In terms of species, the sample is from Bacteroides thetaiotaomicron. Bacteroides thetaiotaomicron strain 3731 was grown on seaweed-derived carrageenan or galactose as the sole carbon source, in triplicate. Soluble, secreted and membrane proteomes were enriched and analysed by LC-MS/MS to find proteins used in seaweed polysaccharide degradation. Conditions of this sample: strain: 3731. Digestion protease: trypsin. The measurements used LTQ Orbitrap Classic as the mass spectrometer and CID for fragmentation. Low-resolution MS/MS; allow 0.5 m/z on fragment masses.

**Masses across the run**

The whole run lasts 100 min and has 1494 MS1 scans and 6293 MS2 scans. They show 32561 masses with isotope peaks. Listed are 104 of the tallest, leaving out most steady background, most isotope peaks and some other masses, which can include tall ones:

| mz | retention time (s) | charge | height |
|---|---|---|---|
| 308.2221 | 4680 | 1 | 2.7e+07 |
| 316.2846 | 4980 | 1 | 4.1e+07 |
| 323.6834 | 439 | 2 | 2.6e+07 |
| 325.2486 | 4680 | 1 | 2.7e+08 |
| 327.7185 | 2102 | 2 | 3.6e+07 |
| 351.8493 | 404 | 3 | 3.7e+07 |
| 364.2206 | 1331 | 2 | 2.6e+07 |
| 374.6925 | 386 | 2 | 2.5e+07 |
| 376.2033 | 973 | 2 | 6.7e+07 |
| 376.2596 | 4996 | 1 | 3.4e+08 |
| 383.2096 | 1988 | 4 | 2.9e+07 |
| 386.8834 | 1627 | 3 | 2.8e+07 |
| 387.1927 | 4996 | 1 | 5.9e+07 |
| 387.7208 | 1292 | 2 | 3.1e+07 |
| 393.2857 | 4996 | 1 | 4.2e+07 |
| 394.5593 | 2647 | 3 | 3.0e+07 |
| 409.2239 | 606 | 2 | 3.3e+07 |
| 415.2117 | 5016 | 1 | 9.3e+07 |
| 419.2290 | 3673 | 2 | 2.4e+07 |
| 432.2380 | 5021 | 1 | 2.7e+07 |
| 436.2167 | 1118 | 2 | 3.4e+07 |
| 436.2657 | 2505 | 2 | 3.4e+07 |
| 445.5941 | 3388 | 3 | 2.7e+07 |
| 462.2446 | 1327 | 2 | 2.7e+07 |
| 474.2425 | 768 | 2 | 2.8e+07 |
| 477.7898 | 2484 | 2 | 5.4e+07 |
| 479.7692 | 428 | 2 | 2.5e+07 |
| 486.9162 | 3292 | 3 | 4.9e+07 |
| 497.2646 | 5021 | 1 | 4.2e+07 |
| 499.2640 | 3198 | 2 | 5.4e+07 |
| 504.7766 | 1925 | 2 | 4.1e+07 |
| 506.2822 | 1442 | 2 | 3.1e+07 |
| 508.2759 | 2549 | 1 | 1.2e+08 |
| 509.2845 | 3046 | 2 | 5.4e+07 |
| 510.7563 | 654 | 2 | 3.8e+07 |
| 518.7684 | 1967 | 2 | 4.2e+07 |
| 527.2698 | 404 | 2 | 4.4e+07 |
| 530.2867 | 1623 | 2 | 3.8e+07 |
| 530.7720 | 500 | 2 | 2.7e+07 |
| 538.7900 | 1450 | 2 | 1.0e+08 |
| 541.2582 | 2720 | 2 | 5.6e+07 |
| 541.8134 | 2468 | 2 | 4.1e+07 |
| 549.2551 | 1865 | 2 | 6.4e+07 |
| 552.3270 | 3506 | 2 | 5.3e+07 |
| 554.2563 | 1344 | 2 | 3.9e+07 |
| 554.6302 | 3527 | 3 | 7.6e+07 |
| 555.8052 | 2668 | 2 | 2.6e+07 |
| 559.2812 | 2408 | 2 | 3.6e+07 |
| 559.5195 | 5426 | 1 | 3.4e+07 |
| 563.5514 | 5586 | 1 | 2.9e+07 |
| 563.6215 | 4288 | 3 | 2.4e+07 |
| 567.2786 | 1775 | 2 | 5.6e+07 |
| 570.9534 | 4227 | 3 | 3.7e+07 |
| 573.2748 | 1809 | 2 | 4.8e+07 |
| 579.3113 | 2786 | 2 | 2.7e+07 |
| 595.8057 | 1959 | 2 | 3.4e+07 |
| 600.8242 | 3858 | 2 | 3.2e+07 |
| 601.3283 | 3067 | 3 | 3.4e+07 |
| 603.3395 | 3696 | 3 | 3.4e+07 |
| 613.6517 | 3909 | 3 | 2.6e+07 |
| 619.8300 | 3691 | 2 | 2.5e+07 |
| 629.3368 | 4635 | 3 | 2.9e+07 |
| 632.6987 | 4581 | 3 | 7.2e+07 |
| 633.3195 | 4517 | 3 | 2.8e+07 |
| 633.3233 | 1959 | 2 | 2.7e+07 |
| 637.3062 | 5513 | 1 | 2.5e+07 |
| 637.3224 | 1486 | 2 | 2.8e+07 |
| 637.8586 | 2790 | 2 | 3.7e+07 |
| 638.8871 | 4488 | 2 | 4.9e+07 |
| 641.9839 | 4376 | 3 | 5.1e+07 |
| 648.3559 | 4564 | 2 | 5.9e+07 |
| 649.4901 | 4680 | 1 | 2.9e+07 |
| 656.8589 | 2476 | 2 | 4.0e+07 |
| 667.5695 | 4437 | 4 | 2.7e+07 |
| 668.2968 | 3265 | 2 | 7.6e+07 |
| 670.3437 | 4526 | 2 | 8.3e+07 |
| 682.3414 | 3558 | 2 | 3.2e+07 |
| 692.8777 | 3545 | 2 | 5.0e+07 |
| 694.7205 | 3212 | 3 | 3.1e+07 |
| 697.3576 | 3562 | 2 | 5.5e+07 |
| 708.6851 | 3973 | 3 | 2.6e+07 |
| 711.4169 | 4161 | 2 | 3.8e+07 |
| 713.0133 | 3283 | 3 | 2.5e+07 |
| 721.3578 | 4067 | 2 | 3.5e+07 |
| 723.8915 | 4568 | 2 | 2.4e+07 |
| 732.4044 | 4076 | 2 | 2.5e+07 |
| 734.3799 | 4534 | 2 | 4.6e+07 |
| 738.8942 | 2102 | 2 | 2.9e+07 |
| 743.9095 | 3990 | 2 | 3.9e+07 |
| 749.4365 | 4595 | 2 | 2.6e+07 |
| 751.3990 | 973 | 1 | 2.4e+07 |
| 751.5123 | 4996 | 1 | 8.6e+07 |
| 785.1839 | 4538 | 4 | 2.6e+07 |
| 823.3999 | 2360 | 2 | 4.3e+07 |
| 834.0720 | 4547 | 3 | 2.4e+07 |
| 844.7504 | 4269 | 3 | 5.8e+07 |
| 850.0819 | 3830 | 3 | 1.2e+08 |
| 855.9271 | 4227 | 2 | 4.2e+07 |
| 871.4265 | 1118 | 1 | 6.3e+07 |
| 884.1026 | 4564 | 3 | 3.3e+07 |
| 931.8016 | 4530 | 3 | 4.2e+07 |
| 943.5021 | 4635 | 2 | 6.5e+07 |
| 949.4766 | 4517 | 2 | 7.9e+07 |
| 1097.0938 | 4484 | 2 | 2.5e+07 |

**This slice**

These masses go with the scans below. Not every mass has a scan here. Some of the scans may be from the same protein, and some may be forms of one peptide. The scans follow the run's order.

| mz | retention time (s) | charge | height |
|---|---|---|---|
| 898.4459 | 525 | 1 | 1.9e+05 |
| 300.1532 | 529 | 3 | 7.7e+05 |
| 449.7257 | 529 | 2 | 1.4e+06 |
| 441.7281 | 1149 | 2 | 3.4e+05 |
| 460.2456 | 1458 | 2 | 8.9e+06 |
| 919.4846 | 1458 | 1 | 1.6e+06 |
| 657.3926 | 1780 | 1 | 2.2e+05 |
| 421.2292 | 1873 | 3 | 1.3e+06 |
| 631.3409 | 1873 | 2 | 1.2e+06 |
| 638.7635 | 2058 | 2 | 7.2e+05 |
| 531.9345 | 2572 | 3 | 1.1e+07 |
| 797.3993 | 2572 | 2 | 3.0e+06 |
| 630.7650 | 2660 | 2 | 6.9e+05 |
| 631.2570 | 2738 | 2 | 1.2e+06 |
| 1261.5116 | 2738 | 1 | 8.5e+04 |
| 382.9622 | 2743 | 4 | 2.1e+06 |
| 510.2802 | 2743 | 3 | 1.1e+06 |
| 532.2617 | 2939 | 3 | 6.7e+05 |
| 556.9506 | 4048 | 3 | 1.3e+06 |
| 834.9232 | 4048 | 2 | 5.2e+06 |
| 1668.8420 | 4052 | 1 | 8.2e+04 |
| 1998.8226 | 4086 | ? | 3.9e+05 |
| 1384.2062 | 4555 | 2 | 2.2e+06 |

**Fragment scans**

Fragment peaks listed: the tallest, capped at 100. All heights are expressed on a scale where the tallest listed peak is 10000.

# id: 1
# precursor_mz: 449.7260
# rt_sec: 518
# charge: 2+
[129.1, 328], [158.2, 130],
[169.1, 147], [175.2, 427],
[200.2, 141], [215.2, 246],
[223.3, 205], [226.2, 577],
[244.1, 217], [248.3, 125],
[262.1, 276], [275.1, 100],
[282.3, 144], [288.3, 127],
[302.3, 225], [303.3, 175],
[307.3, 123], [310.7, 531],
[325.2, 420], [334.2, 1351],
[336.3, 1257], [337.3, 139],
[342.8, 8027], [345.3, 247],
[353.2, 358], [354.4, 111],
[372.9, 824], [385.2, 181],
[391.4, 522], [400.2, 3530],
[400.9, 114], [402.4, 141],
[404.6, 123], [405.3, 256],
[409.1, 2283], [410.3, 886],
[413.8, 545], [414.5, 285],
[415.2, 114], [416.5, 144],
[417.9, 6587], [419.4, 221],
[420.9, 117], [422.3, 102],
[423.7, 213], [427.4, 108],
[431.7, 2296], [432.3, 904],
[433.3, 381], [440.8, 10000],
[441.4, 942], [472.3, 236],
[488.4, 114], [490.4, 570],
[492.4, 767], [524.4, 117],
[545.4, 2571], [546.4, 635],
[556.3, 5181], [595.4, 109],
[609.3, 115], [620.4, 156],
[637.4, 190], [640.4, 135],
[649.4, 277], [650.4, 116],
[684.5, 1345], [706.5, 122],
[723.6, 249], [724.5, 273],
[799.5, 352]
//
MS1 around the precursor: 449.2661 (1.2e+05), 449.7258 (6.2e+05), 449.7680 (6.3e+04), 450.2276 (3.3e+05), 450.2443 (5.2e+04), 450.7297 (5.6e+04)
Annotated peaks: y1 +R = 175.2, y2 +S = 262.1, y3 +M(ox) = 409.1, y4 +F = 556.3, y5 +K = 684.5, y5++ = 342.8, y6 +D = 799.5, y6++ = 400.2, b2 +VD = 215.2, b4 +KF = 490.4, b6 +M(ox)S = 724.5, y2-H2O = 244.1, b3-H2O = 325.2, b4-H2O = 472.3, parent-H2O++ = 440.8, y3 M+1 = 410.3
Top candidate: VDKFM(ox)SR (99%)

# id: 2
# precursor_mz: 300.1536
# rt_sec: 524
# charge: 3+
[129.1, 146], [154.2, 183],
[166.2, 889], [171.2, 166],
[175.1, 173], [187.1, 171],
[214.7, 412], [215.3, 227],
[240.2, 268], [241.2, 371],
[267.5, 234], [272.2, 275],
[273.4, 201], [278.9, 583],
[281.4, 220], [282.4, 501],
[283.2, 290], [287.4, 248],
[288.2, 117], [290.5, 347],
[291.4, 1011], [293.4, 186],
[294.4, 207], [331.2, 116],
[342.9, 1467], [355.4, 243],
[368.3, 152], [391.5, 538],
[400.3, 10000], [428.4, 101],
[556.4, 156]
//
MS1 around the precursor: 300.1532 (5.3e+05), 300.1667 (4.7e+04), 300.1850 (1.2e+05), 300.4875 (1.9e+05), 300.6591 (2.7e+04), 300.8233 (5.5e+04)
Annotated peaks: y6++ = 400.3, y5++ or b3 = 342.9
Top candidate: VDKFM(ox)SR (80%)

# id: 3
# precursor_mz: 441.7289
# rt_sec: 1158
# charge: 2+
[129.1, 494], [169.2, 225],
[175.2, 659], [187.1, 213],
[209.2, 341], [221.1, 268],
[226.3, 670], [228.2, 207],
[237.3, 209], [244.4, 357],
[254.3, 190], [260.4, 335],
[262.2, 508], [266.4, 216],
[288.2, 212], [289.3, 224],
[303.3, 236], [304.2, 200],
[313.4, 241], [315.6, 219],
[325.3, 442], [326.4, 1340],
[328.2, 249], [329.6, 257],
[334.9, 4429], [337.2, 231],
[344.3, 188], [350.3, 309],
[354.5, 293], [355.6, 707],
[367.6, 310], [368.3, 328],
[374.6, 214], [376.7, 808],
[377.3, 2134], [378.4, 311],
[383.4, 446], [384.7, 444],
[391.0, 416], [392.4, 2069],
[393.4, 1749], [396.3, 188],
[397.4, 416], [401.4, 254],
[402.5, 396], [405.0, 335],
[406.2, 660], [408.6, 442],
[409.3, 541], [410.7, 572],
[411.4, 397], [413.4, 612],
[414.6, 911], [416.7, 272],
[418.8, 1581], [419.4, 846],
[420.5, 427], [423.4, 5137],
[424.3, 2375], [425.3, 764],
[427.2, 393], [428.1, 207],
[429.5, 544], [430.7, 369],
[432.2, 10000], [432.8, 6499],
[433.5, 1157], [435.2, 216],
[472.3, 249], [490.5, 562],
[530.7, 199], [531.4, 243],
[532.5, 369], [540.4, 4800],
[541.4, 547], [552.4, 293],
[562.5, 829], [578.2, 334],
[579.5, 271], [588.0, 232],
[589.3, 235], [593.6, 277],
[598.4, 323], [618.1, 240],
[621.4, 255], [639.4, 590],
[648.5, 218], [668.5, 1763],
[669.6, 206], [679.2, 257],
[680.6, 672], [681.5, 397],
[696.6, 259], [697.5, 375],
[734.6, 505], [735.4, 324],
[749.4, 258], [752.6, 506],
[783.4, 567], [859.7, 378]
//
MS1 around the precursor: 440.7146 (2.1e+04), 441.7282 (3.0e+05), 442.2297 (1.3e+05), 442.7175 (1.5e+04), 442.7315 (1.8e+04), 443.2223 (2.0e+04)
Compared with scan 1, this peptide measures about 15.99 Da lighter. Shared peaks include that scan's b4 and y1. Moved by the same mass, divided by the ion's charge: scan 1's y4 to 540.4, y5 to 668.5, y5++ to 334.9, y6 to 783.4, y6++ to 392.4.
Annotated peaks: y1 +R = 175.2, y4 +FMS = 540.4, y5 +K = 668.5, y5++ = 334.9, y6 +D = 783.4, y6++ = 392.4, b4 = 490.5, b5 +M = 621.4, b3-H2O = 325.3, b3-NH3 = 326.4, parent-H2O++ = 432.8, y4 M+1 = 541.4, y5 M+1 = 669.6
Top candidate: VDKFMSR (95%)

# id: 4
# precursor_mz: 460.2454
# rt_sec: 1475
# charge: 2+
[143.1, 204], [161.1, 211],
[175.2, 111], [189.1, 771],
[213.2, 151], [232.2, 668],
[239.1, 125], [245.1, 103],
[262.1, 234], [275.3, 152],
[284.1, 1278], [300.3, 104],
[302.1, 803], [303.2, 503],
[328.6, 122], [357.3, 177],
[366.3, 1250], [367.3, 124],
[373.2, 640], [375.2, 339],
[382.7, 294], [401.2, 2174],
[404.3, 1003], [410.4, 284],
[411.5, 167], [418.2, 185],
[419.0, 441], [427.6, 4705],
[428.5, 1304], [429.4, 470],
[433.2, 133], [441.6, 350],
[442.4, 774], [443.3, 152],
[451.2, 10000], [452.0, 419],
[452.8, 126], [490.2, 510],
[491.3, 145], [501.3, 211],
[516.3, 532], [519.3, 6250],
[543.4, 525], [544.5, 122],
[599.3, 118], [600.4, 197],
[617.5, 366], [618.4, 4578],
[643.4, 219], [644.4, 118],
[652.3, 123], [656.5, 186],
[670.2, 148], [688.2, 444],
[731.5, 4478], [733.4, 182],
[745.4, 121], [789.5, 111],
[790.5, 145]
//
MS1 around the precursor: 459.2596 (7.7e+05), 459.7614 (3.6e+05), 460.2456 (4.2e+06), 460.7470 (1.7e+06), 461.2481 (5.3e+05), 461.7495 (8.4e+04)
Annotated peaks: y2 +GR = 232.2, y3 +A = 303.2, y4 +T = 404.3, y5 +D = 519.3, y6 +V = 618.4, y7 +L = 731.5, y7++ = 366.3, b2 +ST = 189.1, b3 +L = 302.1, b4 +V = 401.2, b5 +D = 516.3, b6 +T = 617.5, y5-H2O = 501.3, b3-H2O = 284.1, a2 = 161.1, parent-H2O++ = 451.2
Top candidate: STLVDTAGR (99%)

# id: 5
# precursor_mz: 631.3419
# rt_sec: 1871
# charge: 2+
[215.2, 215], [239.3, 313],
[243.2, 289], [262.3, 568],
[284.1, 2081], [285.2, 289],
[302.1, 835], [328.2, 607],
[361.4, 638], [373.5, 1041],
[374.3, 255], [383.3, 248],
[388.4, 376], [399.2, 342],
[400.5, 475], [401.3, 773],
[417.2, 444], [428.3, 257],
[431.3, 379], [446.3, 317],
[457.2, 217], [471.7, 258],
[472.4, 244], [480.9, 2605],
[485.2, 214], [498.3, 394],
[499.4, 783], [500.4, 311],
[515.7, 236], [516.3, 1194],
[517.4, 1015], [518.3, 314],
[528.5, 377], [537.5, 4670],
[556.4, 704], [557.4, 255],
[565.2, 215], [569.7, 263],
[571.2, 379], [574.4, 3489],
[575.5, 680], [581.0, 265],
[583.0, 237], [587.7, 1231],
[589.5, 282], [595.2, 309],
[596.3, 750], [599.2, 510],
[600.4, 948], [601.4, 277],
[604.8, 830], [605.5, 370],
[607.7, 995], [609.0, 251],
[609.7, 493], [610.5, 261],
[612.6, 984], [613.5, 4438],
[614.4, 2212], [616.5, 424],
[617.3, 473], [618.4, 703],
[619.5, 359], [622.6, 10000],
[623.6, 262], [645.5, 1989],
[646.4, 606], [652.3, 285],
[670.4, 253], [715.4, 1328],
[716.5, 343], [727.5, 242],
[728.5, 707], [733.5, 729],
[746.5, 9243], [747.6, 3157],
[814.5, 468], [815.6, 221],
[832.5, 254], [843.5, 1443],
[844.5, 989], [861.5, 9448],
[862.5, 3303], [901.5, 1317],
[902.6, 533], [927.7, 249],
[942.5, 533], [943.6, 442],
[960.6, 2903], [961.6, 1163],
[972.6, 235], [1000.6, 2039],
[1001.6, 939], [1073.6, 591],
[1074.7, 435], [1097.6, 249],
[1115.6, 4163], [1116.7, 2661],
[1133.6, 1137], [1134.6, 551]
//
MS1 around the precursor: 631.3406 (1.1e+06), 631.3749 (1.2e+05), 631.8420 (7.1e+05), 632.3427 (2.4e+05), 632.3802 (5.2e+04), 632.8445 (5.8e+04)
Against scan 4, this peptide measures about 342.19 Da heavier. Shared peaks include scan 4's b3, b4, b5 and b6. Moved by the same mass: scan 4's y2 to 574.4 (y5 here), y3 to 645.5 (y6 here), y4 to 746.5 (y7 here), y5 to 861.5 (y8 here), y6 to 960.6 (y9 here).
Annotated peaks: y2 +DK = 262.3, y3 +V = 361.4, y4 +R = 517.4, y5 +G = 574.4, y6 +A = 645.5, y7 +T = 746.5, y8 +D = 861.5, y9 +V = 960.6, y9++ = 480.9, y10 +L = 1073.6, y10++ = 537.5, b3 +STL = 302.1, b4 +V = 401.3, b5 +D = 516.3, b6 +T = 617.3, b9 +AGR = 901.5, b10 +V = 1000.6, b11 +D = 1115.6, y5-H2O = 556.4, y7-H2O = 728.5, y8-H2O = 843.5, y9-H2O = 942.5, b3-H2O = 284.1, b4-H2O = 383.3, b5-H2O = 498.3, b7-H2O = 670.4, b8-H2O = 727.5, b11-H2O = 1097.6, a10 = 972.6, parent-H2O++ = 622.6, y4 M+1 = 518.3, y5 M+1 = 575.5, y6 M+1 = 646.4, y7 M+1 = 747.6, y8 M+1 = 862.5, b9 M+1 = 902.6, y9 M+1 = 961.6, b10 M+1 = 1001.6, y10 M+1 = 1074.7, b11 M+1 = 1116.7
Top candidate: STLVDTAGRVDK (99%)

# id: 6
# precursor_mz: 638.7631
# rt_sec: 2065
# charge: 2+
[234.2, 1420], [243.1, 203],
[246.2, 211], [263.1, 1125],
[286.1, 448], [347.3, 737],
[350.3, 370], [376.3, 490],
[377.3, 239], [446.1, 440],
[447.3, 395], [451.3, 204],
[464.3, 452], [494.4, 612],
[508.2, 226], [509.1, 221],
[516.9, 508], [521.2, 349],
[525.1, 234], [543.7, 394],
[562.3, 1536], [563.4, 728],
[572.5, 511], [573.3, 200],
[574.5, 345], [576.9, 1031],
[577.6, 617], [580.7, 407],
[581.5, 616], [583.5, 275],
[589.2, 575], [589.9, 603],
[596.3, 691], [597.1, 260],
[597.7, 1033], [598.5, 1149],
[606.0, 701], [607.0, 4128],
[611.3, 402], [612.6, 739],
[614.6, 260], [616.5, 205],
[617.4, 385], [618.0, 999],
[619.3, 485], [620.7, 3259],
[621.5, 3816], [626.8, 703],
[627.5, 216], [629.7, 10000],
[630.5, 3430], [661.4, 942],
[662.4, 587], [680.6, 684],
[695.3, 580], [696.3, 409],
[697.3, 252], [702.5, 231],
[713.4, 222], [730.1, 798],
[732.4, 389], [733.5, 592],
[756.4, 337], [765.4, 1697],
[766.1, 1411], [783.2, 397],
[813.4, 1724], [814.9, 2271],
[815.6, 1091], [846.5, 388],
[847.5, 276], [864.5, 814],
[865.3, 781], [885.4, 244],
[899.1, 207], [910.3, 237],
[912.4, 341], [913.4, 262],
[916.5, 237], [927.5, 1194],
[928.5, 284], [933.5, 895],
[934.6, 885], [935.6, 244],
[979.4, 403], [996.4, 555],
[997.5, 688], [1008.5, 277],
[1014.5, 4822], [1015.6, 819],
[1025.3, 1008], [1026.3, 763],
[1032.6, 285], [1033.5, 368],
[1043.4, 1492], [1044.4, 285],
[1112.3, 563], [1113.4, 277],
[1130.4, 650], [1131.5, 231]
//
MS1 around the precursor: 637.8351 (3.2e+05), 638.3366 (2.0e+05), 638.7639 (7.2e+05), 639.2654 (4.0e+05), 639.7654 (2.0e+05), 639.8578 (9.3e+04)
Annotated peaks: y2 +SK = 234.2, y3 +L = 347.3, y4 +F = 494.4, y6 +DM(ox) = 756.4, y7 +G = 813.4, y8 +N = 927.5, y9 +S = 1014.5, b2 +DM(ox) = 263.1, b5 +SNG = 521.2, b7 +DM(ox) = 783.2, b9 +FL = 1043.4, b10 +S = 1130.4, y9-H2O = 996.4, y9-NH3 = 997.5, b4-H2O = 446.1, b9-H2O = 1025.3, b10-H2O = 1112.3, parent-H2O++ = 629.7, y8 M+1 = 928.5, y9 M+1 = 1015.6, b9 M+1 = 1044.4, b10 M+1 = 1131.5
Top candidate: DM(ox)SNGDM(ox)FLSK (99%)

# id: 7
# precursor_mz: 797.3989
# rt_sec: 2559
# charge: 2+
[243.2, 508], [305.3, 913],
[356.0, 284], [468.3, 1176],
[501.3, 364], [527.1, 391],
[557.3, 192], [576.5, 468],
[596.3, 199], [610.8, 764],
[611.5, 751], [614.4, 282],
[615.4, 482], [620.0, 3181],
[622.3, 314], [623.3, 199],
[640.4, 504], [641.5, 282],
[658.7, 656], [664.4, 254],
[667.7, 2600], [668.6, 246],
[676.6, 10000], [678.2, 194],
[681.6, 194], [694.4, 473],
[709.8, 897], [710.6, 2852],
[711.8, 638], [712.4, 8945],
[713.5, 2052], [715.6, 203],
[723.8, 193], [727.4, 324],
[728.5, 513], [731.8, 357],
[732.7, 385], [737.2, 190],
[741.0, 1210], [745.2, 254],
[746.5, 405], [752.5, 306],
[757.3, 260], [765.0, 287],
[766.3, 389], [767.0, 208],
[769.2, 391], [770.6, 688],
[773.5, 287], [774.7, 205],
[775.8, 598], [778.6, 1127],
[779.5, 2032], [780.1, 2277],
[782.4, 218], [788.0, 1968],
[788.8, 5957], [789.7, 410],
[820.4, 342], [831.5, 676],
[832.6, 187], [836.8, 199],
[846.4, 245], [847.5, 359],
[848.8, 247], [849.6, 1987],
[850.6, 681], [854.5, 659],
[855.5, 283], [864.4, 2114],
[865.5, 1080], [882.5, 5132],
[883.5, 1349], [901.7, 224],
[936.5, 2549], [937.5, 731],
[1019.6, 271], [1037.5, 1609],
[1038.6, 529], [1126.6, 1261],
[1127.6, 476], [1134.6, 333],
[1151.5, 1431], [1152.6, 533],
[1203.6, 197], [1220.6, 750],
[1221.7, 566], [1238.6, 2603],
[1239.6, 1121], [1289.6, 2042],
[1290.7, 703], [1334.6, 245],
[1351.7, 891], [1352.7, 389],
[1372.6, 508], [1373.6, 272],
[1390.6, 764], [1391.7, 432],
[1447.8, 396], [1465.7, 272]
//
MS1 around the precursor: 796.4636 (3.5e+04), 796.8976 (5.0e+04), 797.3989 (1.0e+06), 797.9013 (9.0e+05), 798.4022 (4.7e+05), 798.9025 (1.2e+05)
Annotated peaks: y3 +TGK = 305.3, y4 +Y = 468.3, y5 +F = 615.4, y6 +P = 712.4, y7 +H = 849.6, y8 +S = 936.5, y9 +T = 1037.5, y10 +N = 1151.5, y11 +S = 1238.6, y11++ = 620.0, y12 +I = 1351.7, y12++ = 676.6, y13++ +E = 741.0, b2 +IE = 243.2, b5 +ISN = 557.3, b8 +TSH = 882.5, b10 +PF = 1126.6, b11 +Y = 1289.6, b12 +T = 1390.6, b13 +G = 1447.8, y6-H2O = 694.4, y7-H2O = 831.5, y9-H2O = 1019.6, y10-NH3 = 1134.6, y11-H2O = 1220.6, b6-H2O = 640.4, b7-H2O = 727.4, b8-H2O = 864.4, b12-H2O = 1372.6, a8 = 854.5, parent-H2O++ = 788.8, y6 M+1 = 713.5, y7-H2O M+1 = 832.6, y7 M+1 = 850.6, b8 M+1 = 883.5, y8 M+1 = 937.5, y9 M+1 = 1038.6, b10 M+1 = 1127.6, y10 M+1 = 1152.6, y11 M+1 = 1239.6, b11 M+1 = 1290.7, y12 M+1 = 1352.7, b12 M+1 = 1391.7
Top candidate: IEISNTSHPFYTGK (99%)

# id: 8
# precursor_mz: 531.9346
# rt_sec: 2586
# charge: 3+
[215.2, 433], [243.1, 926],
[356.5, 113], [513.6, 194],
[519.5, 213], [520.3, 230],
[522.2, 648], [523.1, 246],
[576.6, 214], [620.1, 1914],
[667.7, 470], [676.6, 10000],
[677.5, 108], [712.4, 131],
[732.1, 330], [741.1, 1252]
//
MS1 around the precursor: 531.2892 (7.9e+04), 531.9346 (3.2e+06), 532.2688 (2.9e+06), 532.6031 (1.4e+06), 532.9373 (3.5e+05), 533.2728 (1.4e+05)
The same neutral mass as scan 7, in a different charge state and at about the same time. Shared peaks include that scan's b2, y6, y11++, y12++ and y13++.
Annotated peaks: y6 = 712.4, y9++ +TSH = 519.5, y10++ +N = 576.6, y11++ +S = 620.1, y12++ +I = 676.6, y13++ +E = 741.1, b2 +IE = 243.1, y13-H2O++ = 732.1, a2 = 215.2
Top candidate: IEISNTSHPFYTGK (90%)

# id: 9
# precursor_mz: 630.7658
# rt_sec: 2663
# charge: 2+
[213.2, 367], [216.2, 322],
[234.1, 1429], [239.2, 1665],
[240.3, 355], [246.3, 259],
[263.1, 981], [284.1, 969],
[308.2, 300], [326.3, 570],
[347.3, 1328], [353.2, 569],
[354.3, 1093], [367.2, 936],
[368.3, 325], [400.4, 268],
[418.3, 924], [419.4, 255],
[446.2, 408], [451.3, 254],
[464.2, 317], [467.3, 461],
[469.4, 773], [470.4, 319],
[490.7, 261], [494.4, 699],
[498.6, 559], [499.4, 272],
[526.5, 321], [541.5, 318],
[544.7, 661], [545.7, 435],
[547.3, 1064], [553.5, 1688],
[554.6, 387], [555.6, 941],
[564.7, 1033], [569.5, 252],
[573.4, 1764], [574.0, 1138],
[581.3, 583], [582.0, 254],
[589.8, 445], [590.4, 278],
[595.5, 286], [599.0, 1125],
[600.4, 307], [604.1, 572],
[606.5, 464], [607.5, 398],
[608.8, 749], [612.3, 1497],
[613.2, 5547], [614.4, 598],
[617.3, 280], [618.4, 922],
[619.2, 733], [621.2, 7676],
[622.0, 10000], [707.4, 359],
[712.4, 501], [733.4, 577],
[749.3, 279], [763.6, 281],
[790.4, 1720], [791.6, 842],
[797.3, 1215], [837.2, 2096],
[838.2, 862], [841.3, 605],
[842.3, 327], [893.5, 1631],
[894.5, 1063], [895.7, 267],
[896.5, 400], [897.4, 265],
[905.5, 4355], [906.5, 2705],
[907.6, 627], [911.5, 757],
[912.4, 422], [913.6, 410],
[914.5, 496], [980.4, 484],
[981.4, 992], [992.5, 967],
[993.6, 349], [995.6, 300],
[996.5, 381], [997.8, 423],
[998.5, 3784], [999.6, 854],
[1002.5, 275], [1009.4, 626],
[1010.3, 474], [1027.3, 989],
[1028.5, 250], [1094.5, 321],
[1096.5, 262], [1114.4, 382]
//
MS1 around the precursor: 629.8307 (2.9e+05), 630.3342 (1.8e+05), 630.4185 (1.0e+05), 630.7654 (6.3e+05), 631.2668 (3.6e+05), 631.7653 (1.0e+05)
Relative to scan 6, the neutral mass is about 15.99 Da lighter. The peaks in common include that scan's b2, y2, y3 and y4. Shifted by that mass: scan 6's b9 to 1027.3, b10 to 1114.4, y7 to 797.3, y8 to 911.5, y9 to 998.5.
Annotated peaks: y2 +SK = 234.1, y3 +L = 347.3, y4 +F = 494.4, y7 +GDM = 797.3, y8 +N = 911.5, y9 +S = 998.5, y10++ +M(ox) = 573.4, b2 +DM(ox) = 263.1, b4 +SN = 464.2, b9 = 1027.3, b10 +S = 1114.4, y9-H2O = 980.4, y9-NH3 = 981.4, b4-H2O = 446.2, b7-H2O = 749.3, b9-H2O = 1009.4, parent-H2O++ = 622.0, y8 M+1 = 912.4, y9 M+1 = 999.6, b9 M+1 = 1028.5
Top candidate: DM(ox)SNGDMFLSK (99%)

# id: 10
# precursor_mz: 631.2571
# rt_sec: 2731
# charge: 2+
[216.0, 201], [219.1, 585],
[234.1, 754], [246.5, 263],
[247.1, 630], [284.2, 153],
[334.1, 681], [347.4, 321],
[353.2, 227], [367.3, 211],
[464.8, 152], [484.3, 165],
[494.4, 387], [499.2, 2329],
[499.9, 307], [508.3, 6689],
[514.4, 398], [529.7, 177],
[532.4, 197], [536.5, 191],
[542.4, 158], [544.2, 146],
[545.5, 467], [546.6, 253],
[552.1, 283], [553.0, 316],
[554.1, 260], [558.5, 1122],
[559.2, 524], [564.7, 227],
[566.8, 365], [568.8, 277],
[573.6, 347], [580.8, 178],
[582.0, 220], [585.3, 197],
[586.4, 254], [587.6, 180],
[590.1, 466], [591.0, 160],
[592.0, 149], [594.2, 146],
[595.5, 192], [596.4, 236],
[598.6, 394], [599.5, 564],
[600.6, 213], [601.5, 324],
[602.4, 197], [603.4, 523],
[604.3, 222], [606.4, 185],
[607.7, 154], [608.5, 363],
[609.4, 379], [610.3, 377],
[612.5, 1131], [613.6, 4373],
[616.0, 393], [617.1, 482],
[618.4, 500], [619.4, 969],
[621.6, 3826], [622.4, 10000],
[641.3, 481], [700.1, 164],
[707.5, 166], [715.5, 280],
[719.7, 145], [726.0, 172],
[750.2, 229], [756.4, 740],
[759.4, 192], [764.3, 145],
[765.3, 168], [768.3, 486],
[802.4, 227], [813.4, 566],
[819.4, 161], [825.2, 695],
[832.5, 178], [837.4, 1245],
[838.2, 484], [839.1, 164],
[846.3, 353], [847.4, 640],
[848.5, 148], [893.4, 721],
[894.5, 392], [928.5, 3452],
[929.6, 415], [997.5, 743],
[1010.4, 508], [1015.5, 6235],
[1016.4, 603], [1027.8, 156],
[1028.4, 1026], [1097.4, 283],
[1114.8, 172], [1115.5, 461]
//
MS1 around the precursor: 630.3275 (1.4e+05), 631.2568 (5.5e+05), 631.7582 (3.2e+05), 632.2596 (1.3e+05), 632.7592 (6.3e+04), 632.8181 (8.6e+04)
Relative to scan 9, this peptide measures about 0.98 Da heavier. The peaks in common include that scan's y2, y3 and y4.
Annotated peaks: y2 +SK = 234.1, y3 +L = 347.4, y4 +F = 494.4, y5 +M(ox) = 641.3, y6 +D = 756.4, y7 +G = 813.4, y8 +N(deam) = 928.5, y9 +S = 1015.5, y9++ = 508.3, b2 +DM = 247.1, b3 +S = 334.1, b7 = 768.3, b9 +FL = 1028.4, b10 +S = 1115.5, y9-H2O = 997.5, y9-H2O++ = 499.2, b7-H2O = 750.2, b9-H2O = 1010.4, b10-H2O = 1097.4, a2 = 219.1, parent-H2O++ = 622.4, y8 M+1 = 929.6, y9 M+1 = 1016.4
Top candidate: DMSN(deam)GDM(ox)FLSK (99%)

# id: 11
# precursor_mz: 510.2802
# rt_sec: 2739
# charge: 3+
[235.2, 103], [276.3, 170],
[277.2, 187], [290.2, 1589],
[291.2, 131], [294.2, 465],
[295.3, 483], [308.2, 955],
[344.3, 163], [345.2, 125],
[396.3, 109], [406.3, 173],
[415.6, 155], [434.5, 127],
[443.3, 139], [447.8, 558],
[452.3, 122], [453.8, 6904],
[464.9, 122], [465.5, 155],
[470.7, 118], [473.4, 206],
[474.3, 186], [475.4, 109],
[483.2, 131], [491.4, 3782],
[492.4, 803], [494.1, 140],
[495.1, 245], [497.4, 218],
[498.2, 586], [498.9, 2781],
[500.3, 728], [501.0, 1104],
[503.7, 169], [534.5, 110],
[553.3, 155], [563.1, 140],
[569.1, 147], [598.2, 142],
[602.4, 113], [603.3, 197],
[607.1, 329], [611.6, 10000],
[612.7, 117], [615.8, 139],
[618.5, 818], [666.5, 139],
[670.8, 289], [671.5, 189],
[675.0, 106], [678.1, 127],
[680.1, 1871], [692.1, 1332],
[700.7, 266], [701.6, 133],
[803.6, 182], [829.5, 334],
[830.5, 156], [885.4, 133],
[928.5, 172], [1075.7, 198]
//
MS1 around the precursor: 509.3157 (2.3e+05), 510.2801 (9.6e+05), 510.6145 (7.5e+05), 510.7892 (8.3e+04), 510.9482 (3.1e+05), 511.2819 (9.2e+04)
Annotated peaks: y2 +FK = 294.2, y5++ +PVV = 295.3, y8++ +SYR = 498.2, y10++ +PE = 611.6, y11++ +H = 680.1, y11+++ = 453.8, y12+++ +L = 491.4, b3 +GLH = 308.2, b11++ = 618.5, b12++ +F = 692.1, y11-H2O++ = 670.8, b3-H2O = 290.2
Top candidate: GLHPESYRPVVFK (99%)

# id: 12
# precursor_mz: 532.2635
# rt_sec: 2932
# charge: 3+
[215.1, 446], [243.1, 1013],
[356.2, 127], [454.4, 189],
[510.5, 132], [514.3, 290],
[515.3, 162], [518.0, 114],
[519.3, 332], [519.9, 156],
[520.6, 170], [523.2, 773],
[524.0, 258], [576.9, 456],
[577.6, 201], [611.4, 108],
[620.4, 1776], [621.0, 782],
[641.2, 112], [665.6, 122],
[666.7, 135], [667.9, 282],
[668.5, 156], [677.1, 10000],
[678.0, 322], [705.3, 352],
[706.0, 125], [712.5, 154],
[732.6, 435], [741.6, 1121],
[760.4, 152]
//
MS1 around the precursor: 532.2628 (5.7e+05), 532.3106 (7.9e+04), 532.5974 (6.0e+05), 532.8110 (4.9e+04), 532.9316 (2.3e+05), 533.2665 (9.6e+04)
Relative to scan 7, this peptide measures about 0.99 Da heavier. The peaks in common include scan 7's b2, y11++ and y12++.
Annotated peaks: y9++ = 519.3, y10++ +N(deam) = 576.9, y11++ +S = 620.4, y12++ +I = 677.1, y13++ +E = 741.6, b2 +IE = 243.1, y12-H2O++ = 667.9, a2 = 215.1
Top candidate: IEISN(deam)TSHPFYTGK (85%)

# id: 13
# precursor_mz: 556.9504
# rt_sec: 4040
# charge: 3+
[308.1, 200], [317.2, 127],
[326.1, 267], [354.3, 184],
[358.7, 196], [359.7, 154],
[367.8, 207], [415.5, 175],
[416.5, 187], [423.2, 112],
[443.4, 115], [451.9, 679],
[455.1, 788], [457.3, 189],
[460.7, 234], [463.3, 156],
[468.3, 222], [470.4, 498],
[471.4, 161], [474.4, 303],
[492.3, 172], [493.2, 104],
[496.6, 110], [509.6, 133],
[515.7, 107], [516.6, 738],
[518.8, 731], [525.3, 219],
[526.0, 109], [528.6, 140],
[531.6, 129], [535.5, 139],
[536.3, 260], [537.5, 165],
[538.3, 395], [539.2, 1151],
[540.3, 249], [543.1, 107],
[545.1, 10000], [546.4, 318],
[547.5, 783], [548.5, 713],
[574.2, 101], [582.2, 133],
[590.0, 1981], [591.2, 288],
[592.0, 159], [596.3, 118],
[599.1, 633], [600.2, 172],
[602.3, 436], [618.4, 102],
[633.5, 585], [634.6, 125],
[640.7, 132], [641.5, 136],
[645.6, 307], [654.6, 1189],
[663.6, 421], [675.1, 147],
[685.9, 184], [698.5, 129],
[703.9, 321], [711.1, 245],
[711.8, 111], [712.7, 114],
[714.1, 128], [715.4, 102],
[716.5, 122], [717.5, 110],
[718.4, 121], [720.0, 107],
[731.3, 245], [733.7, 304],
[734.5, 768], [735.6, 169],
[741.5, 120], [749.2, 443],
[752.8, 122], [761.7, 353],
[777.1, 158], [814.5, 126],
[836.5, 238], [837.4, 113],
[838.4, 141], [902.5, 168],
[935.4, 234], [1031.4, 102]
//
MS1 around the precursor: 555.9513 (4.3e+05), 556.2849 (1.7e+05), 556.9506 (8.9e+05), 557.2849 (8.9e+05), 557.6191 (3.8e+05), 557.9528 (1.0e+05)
Annotated peaks: y4 = 470.4, y5 +Y = 633.5, y6 +T = 734.5, y9++ +EGE = 525.3, y10++ +F = 599.1, y11++ +E = 663.6, b8 = 935.4, b8++ = 468.3, b9++ +T = 518.8, y10-H2O++ = 590.0, y11-H2O++ = 654.6, b5-H2O = 602.3, b6-H2O = 731.3, y4 M+1 = 471.4, y5 M+1 = 634.6, y6 M+1 = 735.6
Top candidate: ETIEFEGETYPLLK (99%)

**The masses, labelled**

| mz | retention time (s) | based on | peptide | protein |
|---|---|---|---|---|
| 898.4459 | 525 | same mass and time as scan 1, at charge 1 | VDKFM(ox)SR | rpmE2 |
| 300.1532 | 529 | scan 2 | VDKFM(ox)SR (uncertain) | rpmE2, if the peptide is right |
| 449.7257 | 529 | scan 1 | VDKFM(ox)SR | rpmE2 |
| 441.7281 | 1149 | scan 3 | VDKFMSR | rpmE2 |
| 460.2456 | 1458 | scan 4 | STLVDTAGR | rpmE2 |
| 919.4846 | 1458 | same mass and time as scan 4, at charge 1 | STLVDTAGR | rpmE2 |
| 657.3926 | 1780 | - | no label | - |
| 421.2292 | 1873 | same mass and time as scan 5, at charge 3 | STLVDTAGRVDK | rpmE2 |
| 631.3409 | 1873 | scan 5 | STLVDTAGRVDK | rpmE2 |
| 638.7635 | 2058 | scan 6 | DM(ox)SNGDM(ox)FLSK | rpmE2 |
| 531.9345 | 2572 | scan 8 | IEISNTSHPFYTGK | rpmE2 |
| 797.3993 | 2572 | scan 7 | IEISNTSHPFYTGK | rpmE2 |
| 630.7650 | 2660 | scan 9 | DM(ox)SNGDMFLSK | rpmE2 |
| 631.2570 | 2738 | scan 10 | DMSN(deam)GDM(ox)FLSK | rpmE2 |
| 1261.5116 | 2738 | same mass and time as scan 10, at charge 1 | DMSN(deam)GDM(ox)FLSK | rpmE2 |
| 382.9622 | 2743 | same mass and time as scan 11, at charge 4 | GLHPESYRPVVFK | rpmE2 |
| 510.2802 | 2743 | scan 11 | GLHPESYRPVVFK | rpmE2 |
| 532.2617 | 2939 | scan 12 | IEISN(deam)TSHPFYTGK | rpmE2 |
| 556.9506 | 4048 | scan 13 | ETIEFEGETYPLLK | rpmE2 |
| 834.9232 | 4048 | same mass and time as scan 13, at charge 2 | ETIEFEGETYPLLK | rpmE2 |
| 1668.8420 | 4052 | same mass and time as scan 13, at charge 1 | ETIEFEGETYPLLK | rpmE2 |
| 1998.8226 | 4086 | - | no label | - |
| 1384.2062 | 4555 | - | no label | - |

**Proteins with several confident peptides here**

- Scans 1, 3, 4, 5, 6, 7, 8, 9, 10, 11, 12 and 13: 7 peptides of Large ribosomal subunit protein bL31B (rpmE2, Q8A733). These scans cover residues 4-27 and 34-77 of its 84 residues. Scan 2 may belong here too.